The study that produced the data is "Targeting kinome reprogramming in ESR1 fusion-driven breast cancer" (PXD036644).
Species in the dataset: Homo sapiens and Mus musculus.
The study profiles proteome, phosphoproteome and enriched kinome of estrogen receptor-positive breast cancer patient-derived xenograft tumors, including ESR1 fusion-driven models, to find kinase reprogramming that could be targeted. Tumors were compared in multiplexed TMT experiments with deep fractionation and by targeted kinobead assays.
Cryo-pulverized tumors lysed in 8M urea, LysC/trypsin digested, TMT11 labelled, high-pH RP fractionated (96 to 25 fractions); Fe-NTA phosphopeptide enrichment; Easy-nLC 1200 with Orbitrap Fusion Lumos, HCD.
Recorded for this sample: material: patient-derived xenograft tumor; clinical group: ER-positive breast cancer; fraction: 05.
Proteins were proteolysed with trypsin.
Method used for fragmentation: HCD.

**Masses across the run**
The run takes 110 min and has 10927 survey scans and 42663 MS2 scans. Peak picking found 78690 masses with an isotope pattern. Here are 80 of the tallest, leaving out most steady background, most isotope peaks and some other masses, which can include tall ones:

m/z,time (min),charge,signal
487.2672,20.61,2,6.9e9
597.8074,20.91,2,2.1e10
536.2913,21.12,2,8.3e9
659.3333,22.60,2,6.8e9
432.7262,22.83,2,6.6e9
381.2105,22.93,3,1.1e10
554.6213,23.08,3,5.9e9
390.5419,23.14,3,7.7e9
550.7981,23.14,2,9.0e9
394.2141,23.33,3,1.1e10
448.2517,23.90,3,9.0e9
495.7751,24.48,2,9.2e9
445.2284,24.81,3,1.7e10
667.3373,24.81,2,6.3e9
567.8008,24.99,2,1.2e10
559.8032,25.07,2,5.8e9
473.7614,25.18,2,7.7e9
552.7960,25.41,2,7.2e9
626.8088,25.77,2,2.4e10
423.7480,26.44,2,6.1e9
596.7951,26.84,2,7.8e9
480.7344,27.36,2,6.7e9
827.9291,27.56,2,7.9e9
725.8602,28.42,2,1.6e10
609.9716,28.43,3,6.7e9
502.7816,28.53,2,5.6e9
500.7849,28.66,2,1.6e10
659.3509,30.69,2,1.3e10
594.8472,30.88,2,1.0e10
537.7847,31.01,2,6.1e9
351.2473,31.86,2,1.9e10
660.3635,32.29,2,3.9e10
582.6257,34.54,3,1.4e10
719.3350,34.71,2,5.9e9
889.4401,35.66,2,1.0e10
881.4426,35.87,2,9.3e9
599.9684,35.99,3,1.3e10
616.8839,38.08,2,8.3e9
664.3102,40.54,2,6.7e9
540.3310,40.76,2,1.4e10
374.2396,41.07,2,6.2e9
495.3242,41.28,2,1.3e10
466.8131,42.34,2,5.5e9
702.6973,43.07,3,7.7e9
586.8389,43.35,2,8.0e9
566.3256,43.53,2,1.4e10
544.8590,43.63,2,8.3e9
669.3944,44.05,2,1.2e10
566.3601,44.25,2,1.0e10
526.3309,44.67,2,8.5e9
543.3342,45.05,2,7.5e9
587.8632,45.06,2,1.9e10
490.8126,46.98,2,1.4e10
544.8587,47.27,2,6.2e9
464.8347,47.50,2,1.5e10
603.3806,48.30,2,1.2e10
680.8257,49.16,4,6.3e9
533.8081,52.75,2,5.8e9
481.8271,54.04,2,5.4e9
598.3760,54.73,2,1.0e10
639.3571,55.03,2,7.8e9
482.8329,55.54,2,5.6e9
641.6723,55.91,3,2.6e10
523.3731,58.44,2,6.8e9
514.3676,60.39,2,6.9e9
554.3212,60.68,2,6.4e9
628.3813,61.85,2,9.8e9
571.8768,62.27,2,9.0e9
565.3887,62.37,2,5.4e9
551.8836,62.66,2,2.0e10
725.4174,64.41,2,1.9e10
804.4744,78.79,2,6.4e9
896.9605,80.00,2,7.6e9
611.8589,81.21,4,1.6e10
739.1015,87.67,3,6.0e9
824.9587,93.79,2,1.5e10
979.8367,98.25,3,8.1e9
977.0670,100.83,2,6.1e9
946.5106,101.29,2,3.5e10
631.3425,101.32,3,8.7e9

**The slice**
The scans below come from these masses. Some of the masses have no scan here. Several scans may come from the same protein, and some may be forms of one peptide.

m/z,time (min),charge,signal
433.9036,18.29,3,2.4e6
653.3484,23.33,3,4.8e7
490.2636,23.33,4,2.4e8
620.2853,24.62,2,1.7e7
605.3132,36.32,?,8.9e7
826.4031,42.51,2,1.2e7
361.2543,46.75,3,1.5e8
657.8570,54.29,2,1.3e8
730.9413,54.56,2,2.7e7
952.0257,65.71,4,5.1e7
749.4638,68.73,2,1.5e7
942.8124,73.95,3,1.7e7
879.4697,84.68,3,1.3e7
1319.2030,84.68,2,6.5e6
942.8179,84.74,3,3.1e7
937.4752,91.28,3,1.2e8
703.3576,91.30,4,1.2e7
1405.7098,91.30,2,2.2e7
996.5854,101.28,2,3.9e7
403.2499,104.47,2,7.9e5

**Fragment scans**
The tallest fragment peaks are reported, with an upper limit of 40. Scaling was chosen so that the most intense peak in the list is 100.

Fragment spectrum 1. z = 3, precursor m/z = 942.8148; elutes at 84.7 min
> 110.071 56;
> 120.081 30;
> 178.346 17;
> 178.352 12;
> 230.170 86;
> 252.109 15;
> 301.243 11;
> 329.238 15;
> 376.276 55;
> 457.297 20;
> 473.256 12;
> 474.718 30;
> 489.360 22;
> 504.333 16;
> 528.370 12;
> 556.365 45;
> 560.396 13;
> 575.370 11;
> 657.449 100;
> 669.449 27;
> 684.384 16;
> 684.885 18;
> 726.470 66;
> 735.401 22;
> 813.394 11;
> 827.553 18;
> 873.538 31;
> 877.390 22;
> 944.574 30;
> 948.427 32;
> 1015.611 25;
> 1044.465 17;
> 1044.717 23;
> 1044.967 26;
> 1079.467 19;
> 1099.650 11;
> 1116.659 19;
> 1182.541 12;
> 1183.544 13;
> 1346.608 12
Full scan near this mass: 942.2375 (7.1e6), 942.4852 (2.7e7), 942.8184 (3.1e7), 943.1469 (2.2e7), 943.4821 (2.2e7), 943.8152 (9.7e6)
Possible identities:
- [+229.1629]-QDM[+15.9949]EQAMTSSEMANSLGLPALK[+229.1629] (90%)
Assignments: 230.170 [cleaved tag] | 376.276 [y1] | 473.256 [b2] | 489.360 [y2] | 560.396 [y3] | 657.449 [y4] | 813.394 [b5-CH4SO] | 827.553 [y6] | 877.390 [b5] | 948.427 [b6] | 1079.467 [b7]

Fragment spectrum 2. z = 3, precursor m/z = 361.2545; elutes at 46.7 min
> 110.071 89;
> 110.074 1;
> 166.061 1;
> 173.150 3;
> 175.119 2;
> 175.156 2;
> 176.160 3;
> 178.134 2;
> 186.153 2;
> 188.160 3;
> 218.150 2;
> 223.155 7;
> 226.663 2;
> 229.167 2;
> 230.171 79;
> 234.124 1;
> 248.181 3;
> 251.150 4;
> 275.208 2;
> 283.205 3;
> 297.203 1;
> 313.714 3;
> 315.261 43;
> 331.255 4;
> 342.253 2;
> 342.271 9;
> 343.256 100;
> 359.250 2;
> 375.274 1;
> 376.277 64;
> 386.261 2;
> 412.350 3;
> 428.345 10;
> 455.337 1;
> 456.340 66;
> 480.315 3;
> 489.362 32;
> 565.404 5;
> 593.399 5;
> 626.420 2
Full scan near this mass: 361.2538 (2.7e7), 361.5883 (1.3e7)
Possible identities:
- [+229.1629]-LIVRPVR (50%)
- something unlisted (50%)
Assignments: 175.119 [y1] | 230.171 [cleaved tag] | 313.714 [y5^2+] | 315.261 [a1] | 343.256 [b1] | 428.345 [a2] | 456.340 [b2] | 626.420 [y5]

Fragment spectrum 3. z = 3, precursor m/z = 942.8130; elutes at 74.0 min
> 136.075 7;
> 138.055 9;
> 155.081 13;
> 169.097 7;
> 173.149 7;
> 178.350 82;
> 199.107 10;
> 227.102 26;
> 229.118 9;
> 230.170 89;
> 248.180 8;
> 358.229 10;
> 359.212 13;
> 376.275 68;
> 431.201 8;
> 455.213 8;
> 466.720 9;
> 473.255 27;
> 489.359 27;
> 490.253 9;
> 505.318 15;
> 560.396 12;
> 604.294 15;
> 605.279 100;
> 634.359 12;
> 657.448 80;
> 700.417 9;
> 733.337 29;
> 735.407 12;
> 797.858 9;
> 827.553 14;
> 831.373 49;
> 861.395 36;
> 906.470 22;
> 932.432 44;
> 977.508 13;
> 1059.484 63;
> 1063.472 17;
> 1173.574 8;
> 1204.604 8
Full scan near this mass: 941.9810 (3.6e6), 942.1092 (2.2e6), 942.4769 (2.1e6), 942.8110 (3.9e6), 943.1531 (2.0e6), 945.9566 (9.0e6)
Same precursor as scan 1, but 11 min earlier. A modification may sit on another residue here, which would move the fragments between the two sites. Shared peaks include that scan's b2, y1, y2, y3, y4 and y6.
Possible identities:
- [+229.1629]-QDMEQAMTSSEM[+15.9949]ANSLGLPALK[+229.1629] (85%)
- something unlisted (15%)
Assignments: 230.170 [cleaved tag] | 358.229 [b1] | 376.275 [y1] | 473.255 [b2] | 489.359 [y2] | 560.396 [y3] | 604.294 [b3] | 657.448 [y4] | 733.337 [b4] | 827.553 [y6] | 861.395 [b5] | 932.432 [b6] | 1063.472 [b7]

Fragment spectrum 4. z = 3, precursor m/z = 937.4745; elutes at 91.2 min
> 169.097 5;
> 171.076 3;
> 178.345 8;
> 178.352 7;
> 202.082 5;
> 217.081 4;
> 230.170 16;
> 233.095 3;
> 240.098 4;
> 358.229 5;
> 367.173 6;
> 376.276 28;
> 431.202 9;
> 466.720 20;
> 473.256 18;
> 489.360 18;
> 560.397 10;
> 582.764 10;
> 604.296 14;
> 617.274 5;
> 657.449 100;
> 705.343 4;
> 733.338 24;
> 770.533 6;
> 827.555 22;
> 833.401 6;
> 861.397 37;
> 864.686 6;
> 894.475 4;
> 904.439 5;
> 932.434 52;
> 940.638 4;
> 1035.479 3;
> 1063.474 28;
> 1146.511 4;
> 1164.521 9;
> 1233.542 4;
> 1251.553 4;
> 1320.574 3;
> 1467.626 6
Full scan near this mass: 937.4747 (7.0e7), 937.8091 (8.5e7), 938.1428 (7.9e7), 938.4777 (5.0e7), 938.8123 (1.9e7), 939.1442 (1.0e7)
Compared with scan 3, this peptide measures about 16.02 Da lighter. The peaks in common include scan 3's b5, b6, b7, y1, y2, y3, y4 and y6.
Possible identities:
- [+229.1629]-QDMEQAMTSSEMANSLGLPALK[+229.1629] (99%)
Assignments: 169.097 [internal-PA] | 202.082 [internal-NS] | 217.081 [internal-SE] | 230.170 [cleaved tag] | 233.095 [internal-MT] | 358.229 [b1] | 376.276 [y1] | 473.256 [b2] | 489.360 [y2] | 560.397 [y3] | 604.296 [b3] | 657.449 [y4] | 705.343 [a4] | 733.338 [b4] | 770.533 [y5] | 827.555 [y6] | 833.401 [a5] | 861.397 [b5] | 904.439 [a6] | 932.434 [b6] | 940.638 [y7] | 1035.479 [a7] | 1063.474 [b7] | 1146.511 [b8-H2O] | 1164.521 [b8] | 1233.542 [b9-H2O] | 1251.553 [b9] | 1320.574 [b10-H2O] | 1467.626 [b11]

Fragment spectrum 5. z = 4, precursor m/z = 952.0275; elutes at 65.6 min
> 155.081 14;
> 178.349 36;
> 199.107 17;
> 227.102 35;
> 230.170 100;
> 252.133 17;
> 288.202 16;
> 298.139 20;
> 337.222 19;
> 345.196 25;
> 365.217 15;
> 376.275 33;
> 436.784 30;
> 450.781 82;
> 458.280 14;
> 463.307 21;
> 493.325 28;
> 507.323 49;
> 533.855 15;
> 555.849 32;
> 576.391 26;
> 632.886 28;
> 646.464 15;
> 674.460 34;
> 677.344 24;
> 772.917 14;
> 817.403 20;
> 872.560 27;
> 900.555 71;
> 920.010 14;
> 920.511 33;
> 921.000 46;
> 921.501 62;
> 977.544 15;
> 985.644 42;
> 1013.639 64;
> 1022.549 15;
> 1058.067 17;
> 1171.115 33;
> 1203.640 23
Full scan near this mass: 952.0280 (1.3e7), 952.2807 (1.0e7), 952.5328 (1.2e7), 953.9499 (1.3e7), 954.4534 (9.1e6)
Possible identities:
- [+229.1629]-SK[+229.1629]PELPPGLSPEATTPVTPSRPEGGETGLSK[+229.1629] selected as M+1 (80%)
- something unlisted (20%)
Assignments: 155.081 [internal-PG] | 199.107 [internal-TP] | 227.102 [internal-PE] | 230.170 [cleaved tag] | 252.133 [internal-PPG] | 298.139 [internal-PEA] | 365.217 [internal-LPPG] | 376.275 [y1] | 450.781 [b4^2+] | 463.307 [y2] | 507.323 [b5^2+] | 555.849 [b6^2+] | 576.391 [y3] | 632.886 [b8^2+] | 646.464 [a2] | 674.460 [b2] | 872.560 [a4] | 900.555 [b4] | 921.000 [y16^2+] | 921.501 [y16^2+ isotope] | 977.544 [y8] | 985.644 [a5] | 1013.639 [b5] | 1203.640 [y10]

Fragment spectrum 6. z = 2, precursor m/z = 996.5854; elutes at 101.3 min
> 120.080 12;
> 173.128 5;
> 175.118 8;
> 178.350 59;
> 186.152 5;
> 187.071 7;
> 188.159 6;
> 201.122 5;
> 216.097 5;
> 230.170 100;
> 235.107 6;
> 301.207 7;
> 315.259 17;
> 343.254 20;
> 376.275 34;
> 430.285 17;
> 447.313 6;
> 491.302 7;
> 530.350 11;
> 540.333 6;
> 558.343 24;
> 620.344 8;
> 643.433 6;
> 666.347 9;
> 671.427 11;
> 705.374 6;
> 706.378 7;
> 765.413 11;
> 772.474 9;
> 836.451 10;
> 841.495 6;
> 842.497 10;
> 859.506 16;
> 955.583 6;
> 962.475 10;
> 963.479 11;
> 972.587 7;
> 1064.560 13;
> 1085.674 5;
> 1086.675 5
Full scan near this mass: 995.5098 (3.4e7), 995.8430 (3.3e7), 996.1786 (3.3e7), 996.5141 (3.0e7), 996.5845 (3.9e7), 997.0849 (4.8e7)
Possible identities:
- [+229.1629]-LSQLTSLLSSIEDK[+229.1629] (99%)
Assignments: 173.128 [internal-SL-CO] | 201.122 [internal-SL] | 216.097 [internal-SQ] | 230.170 [cleaved tag] | 315.259 [a1] | 343.254 [b1] | 376.275 [y1] | 430.285 [b2] | 491.302 [y2] | 530.350 [a3] | 540.333 [b3-H2O] | 558.343 [b3] | 620.344 [y3] | 643.433 [a4] | 671.427 [b4] | 772.474 [b5] | 841.495 [b6-H2O] | 859.506 [b6] | 972.587 [b7] | 1085.674 [b8] | 1086.675 [b8 isotope]

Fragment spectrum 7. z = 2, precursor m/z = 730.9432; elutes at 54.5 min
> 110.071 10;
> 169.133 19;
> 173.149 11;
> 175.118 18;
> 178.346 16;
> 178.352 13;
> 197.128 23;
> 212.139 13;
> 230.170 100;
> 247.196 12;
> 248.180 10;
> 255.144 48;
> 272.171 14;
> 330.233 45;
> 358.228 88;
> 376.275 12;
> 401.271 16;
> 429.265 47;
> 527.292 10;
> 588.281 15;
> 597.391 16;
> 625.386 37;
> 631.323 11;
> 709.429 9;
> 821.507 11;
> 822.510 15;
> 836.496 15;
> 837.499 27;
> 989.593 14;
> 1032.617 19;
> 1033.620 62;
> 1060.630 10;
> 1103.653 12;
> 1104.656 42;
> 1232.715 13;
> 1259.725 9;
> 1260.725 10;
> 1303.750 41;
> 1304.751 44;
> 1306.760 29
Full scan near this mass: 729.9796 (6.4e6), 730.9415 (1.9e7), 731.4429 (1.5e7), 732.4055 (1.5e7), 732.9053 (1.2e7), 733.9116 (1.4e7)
Possible identities:
- [+229.1629]-QAPVPVLGPTPR (99%)
Assignments: 175.118 [y1] | 230.170 [cleaved tag] | 255.144 [y2-NH3] | 272.171 [y2] | 330.233 [a1] | 358.228 [b1] | 401.271 [a2] | 429.265 [b2] | 527.292 [y5] | 597.391 [a4] | 625.386 [b4] | 821.507 [b6] | 836.496 [y8] | 1032.617 [y10] | 1103.653 [y11]

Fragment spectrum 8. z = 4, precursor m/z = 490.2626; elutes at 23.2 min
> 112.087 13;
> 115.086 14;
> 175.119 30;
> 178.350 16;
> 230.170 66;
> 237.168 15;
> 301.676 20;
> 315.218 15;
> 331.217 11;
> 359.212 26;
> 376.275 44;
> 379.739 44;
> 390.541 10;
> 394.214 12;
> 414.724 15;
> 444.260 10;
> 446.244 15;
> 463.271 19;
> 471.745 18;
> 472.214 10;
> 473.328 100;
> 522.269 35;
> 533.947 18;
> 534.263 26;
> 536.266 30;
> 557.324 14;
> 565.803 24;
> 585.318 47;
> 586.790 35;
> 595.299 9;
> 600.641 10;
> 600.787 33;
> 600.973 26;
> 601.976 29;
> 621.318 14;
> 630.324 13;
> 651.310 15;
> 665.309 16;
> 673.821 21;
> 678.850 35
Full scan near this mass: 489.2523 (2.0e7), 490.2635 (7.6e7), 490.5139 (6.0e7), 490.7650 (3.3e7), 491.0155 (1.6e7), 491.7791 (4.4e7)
Possible identities:
- [+229.1629]-ESRPENEEERPK[+229.1629] (99%)
Assignments: 112.087 [immonium R-NH3] | 230.170 [cleaved tag] | 237.168 [y2^2+] | 301.676 [b3^2+] | 315.218 [y3^2+] | 331.217 [a1] | 359.212 [b1] | 376.275 [y1] | 379.739 [y4^2+] | 414.724 [b5^2+] | 444.260 [y5^2+] | 446.244 [b2] | 471.745 [b6^2+] | 473.328 [y2] | 533.947 [y11^3+] | 536.266 [b7^2+] | 565.803 [y7^2+] | 585.318 [b3-NH3] | 600.787 [b8^2+] | 621.318 [y8-H2O^2+] | 630.324 [y8^2+] | 665.309 [b9^2+] | 678.850 [y9^2+]

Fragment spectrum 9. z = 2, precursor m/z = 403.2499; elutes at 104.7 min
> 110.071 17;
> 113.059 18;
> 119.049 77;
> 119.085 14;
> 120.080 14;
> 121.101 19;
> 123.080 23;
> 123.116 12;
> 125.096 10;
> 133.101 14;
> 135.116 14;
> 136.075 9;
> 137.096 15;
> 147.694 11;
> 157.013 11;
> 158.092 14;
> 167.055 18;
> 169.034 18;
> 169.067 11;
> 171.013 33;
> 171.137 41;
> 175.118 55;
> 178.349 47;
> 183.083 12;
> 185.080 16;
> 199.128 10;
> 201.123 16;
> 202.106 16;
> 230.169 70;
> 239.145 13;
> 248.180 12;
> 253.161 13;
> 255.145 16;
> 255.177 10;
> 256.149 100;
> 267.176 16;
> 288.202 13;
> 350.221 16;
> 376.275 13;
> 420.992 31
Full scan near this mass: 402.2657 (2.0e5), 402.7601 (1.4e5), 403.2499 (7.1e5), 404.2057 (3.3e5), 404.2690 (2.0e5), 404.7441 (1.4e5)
Possible identities: no peptide assigned

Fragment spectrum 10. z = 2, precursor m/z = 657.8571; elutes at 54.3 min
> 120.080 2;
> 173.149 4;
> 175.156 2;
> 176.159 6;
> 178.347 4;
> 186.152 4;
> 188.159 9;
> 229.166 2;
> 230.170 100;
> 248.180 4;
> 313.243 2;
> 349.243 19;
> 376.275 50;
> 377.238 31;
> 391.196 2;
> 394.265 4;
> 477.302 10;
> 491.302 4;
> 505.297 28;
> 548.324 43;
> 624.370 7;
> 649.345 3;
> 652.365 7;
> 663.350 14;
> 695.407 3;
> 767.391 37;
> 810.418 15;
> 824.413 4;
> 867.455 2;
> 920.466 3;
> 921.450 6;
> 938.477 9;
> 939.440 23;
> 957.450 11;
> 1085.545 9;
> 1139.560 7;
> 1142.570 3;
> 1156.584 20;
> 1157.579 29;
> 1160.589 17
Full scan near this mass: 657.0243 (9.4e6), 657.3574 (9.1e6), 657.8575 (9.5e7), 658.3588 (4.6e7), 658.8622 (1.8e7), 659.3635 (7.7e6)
Possible identities:
- [+229.1629]-FQFDGDK[+229.1629] (99%)
Assignments: 120.080 [immonium F] | 230.170 [cleaved tag] | 349.243 [a1] | 376.275 [y1] | 377.238 [b1] | 477.302 [a2] | 491.302 [y2] | 505.297 [b2] | 548.324 [y3] | 624.370 [a3] | 649.345 [p-NH3^2+] | 652.365 [b3] | 663.350 [y4] | 767.391 [b4] | 810.418 [y5] | 824.413 [b5] | 920.466 [y6-H2O] | 921.450 [y6-NH3] | 938.477 [y6] | 939.440 [b6]

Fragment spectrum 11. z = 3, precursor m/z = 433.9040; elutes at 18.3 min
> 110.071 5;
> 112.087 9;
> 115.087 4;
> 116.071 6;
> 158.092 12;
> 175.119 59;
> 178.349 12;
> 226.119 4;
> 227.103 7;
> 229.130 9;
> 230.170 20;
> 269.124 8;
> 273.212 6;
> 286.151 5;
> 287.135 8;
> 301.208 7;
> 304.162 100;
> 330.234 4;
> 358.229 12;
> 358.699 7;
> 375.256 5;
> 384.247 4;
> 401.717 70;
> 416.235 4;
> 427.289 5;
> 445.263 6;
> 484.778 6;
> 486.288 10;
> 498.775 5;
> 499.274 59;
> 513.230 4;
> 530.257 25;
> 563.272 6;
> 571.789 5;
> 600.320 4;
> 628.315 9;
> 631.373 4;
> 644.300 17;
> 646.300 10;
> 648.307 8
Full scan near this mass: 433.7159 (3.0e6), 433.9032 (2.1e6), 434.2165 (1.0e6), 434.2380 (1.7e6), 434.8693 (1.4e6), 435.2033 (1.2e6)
Possible identities:
- [+229.1629]-QQQRPEER (99%)
Assignments: 112.087 [immonium R-NH3] | 158.092 [y1-NH3] | 175.119 [y1] | 227.103 [internal-PE] | 230.170 [cleaved tag] | 286.151 [y2-H2O] | 287.135 [y2-NH3] | 304.162 [y2] | 330.234 [a1] | 358.229 [b1] | 486.288 [b2] | 498.775 [b6^2+] | 513.230 [y4-NH3] | 530.257 [y4]

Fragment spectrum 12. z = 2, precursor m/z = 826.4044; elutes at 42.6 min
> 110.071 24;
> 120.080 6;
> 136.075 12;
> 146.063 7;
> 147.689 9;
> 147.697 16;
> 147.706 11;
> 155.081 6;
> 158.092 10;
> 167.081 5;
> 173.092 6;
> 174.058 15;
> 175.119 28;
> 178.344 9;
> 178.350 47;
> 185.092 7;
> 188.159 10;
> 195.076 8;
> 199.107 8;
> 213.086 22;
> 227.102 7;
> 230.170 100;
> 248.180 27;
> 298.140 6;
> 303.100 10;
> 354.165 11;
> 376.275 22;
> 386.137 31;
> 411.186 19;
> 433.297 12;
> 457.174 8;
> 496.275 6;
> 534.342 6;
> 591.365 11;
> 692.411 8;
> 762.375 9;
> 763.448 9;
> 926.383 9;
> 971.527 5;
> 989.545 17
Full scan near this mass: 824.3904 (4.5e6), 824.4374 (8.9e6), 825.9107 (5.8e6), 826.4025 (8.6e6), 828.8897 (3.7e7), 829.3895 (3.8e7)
Possible identities:
- [+42.0106]-METASTPEATGTGK[+229.1629] (99%)
Assignments: 146.063 [a1] | 174.058 [b1] | 230.170 [cleaved tag] | 298.140 [internal-PEA] | 303.100 [b2] | 376.275 [y1] | 386.137 [b3-H2O] | 433.297 [y2] | 457.174 [b4-H2O] | 534.342 [y3] | 591.365 [y4] | 692.411 [y5] | 763.448 [y6] | 971.527 [y8-H2O] | 989.545 [y8]

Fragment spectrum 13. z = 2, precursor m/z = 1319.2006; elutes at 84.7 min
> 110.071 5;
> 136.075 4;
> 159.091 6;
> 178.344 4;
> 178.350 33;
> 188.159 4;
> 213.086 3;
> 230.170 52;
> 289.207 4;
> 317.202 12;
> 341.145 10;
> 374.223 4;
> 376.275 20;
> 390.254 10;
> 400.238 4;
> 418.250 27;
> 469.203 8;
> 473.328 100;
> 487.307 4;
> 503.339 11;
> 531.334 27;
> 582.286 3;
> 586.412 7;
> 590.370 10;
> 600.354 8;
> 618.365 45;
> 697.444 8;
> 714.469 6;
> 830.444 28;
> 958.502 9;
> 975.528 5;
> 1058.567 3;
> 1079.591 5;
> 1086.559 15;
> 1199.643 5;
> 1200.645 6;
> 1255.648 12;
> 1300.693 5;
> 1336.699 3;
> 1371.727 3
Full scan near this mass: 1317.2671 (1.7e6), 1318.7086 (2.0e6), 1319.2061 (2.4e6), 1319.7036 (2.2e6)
Possible identities:
- [+229.1629]-STLSPDQQLTAWSYDQLPK[+229.1629] selected as M+1 (99%)
Assignments: 136.075 [immonium Y] | 159.091 [immonium W] | 213.086 [internal-PD] | 230.170 [cleaved tag] | 289.207 [a1] | 317.202 [b1] | 341.145 [internal-PDQ] | 376.275 [y1] | 390.254 [a2] | 400.238 [b2-H2O] | 418.250 [b2] | 469.203 [internal-PDQQ] | 473.328 [y2] | 503.339 [a3] | 531.334 [b3] | 582.286 [internal-PDQQL] | 586.412 [y3] | 590.370 [a4] | 600.354 [b4-H2O] | 618.365 [b4] | 697.444 [y4-NH3] | 714.469 [y4] | 830.444 [b6] | 958.502 [b7] | 975.528 [y6-NH3] | 1058.567 [a8] | 1079.591 [y7] | 1086.559 [b8] | 1199.643 [b9] | 1200.645 [b9 isotope] | 1300.693 [b10] | 1336.699 [y9] | 1371.727 [b11]

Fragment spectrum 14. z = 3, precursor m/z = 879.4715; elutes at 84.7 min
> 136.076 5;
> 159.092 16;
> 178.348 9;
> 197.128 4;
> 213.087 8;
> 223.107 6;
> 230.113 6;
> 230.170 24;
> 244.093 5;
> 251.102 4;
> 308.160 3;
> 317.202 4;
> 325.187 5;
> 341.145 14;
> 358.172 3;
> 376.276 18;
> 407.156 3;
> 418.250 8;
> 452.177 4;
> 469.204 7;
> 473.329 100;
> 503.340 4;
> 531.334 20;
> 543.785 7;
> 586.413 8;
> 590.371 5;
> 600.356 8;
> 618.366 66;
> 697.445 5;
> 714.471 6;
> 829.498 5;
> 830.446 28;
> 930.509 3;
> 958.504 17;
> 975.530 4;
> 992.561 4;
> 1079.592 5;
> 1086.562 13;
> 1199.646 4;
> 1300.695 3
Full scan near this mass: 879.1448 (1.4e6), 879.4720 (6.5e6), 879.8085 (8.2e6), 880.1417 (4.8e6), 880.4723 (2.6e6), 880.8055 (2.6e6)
Possible identities:
- [+229.1629]-STLSPDQQLTAWSYDQLPK[+229.1629] (99%)
Assignments: 136.076 [immonium Y] | 159.092 [immonium W] | 213.087 [internal-PD] | 223.107 [internal-SY-CO] | 230.170 [cleaved tag] | 244.093 [internal-DQ] | 251.102 [internal-SY] | 317.202 [b1] | 341.145 [internal-PDQ] | 376.276 [y1] | 407.156 [internal-YDQ] | 418.250 [b2] | 469.204 [internal-PDQQ] | 473.329 [y2] | 503.340 [a3] | 531.334 [b3] | 586.413 [y3] | 590.371 [a4] | 600.356 [b4-H2O] | 618.366 [b4] | 697.445 [y4-NH3] | 714.471 [y4] | 829.498 [y5] | 830.446 [b6] | 930.509 [a7] | 958.504 [b7] | 975.530 [y6-NH3] | 992.561 [y6] | 1079.592 [y7] | 1086.562 [b8] | 1199.646 [b9] | 1300.695 [b10]

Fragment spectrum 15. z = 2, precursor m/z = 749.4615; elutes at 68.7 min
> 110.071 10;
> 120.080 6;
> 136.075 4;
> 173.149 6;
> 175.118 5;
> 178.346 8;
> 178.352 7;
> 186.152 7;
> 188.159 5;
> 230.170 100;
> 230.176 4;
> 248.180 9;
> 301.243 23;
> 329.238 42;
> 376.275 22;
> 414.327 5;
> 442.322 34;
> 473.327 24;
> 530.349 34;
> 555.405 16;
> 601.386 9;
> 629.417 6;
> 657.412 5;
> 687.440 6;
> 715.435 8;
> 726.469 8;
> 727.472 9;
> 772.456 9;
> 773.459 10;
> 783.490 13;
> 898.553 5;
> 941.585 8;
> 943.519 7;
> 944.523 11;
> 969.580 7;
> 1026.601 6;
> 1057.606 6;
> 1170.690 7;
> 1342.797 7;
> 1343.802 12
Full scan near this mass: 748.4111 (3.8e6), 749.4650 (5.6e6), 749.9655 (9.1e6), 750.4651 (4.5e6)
Possible identities:
- [+229.1629]-VLLC[+57.0215]GPVGPK[+229.1629] (99%)
Assignments: 230.170 [cleaved tag] | 301.243 [a1] | 329.238 [b1] | 376.275 [y1] | 414.327 [a2] | 442.322 [b2] | 473.327 [y2] | 530.349 [y3] | 555.405 [b3] | 629.417 [y4] | 687.440 [a4] | 715.435 [b4] | 726.469 [y5] | 772.456 [b5] | 783.490 [y6] | 943.519 [y7]

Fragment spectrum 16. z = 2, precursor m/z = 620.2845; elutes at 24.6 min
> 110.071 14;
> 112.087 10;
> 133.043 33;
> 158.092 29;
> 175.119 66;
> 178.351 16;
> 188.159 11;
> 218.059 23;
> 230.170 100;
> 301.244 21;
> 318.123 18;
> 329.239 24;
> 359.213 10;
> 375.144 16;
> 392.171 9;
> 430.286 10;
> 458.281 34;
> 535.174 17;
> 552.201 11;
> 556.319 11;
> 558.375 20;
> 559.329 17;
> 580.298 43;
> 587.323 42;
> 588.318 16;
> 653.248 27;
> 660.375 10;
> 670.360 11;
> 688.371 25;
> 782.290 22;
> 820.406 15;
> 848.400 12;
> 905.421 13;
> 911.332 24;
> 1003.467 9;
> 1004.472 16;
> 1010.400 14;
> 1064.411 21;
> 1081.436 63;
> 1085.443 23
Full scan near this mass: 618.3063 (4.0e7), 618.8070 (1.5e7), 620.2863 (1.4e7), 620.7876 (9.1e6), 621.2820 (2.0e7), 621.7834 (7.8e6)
Possible identities:
- [+229.1629]-VEETC[+57.0215]GC[+57.0215]R (99%)
Assignments: 112.087 [immonium R-NH3] | 133.043 [immonium C(cam)] | 158.092 [y1-NH3] | 175.119 [y1] | 218.059 [internal-C[+57.0215]G] | 230.170 [cleaved tag] | 301.244 [a1] | 318.123 [y2-NH3] | 329.239 [b1] | 375.144 [y3-NH3] | 392.171 [y3] | 430.286 [a2] | 458.281 [b2] | 535.174 [y4-NH3] | 552.201 [y4] | 559.329 [a3] | 587.323 [b3] | 653.248 [y5] | 660.375 [a4] | 670.360 [b4-H2O] | 688.371 [b4] | 782.290 [y6] | 820.406 [a5] | 848.400 [b5] | 905.421 [b6] | 911.332 [y7]

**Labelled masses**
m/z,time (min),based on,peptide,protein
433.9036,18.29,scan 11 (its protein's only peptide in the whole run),[+229.1629]-QQQRPEER,Lair1 (rests on one peptide)
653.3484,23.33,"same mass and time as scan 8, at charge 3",[+229.1629]-ESRPENEEERPK[+229.1629],RP2
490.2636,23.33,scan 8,[+229.1629]-ESRPENEEERPK[+229.1629],RP2
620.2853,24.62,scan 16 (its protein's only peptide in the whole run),[+229.1629]-VEETC[+57.0215]GC[+57.0215]R,VWF (rests on one peptide)
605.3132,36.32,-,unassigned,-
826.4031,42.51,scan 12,[+42.0106]-METASTPEATGTGK[+229.1629],Pym1
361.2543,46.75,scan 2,[+229.1629]-LIVRPVR (uncertain),"ADPGK (or a close relative), if the peptide is right"
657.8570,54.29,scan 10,[+229.1629]-FQFDGDK[+229.1629],PGD
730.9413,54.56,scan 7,[+229.1629]-QAPVPVLGPTPR,Inpp5d
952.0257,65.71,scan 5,[+229.1629]-SK[+229.1629]PELPPGLSPEATTPVTPSRPEGGETGLSK[+229.1629] selected as M+1 (uncertain),"Pym1, if the peptide is right"
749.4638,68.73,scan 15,[+229.1629]-VLLC[+57.0215]GPVGPK[+229.1629],ADPGK
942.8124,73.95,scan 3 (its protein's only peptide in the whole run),[+229.1629]-QDMEQAMTSSEM[+15.9949]ANSLGLPALK[+229.1629],ARL1 (rests on one peptide)
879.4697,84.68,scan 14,[+229.1629]-STLSPDQQLTAWSYDQLPK[+229.1629],Inpp5d
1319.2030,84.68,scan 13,[+229.1629]-STLSPDQQLTAWSYDQLPK[+229.1629] selected as M+1,Inpp5d
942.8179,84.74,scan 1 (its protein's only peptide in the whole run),[+229.1629]-QDM[+15.9949]EQAMTSSEMANSLGLPALK[+229.1629],ARL1 (rests on one peptide)
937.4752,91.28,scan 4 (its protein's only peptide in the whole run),[+229.1629]-QDMEQAMTSSEMANSLGLPALK[+229.1629],ARL1 (rests on one peptide)
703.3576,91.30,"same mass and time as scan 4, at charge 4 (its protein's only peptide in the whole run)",[+229.1629]-QDMEQAMTSSEMANSLGLPALK[+229.1629],ARL1 (rests on one peptide)
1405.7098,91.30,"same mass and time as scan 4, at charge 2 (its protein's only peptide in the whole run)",[+229.1629]-QDMEQAMTSSEMANSLGLPALK[+229.1629],ARL1 (rests on one peptide)
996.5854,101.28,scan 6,[+229.1629]-LSQLTSLLSSIEDK[+229.1629],Inpp5d
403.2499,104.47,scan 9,unassigned,-

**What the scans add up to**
- Scans 6, 7, 13 and 14: 3 peptides of Phosphatidylinositol 3,4,5-trisphosphate 5-phosphatase 1 (Inpp5d, Q9ES52, Mus musculus). These scans cover residues 268-281, 932-950 and 1076-1087 of its 1191 residues.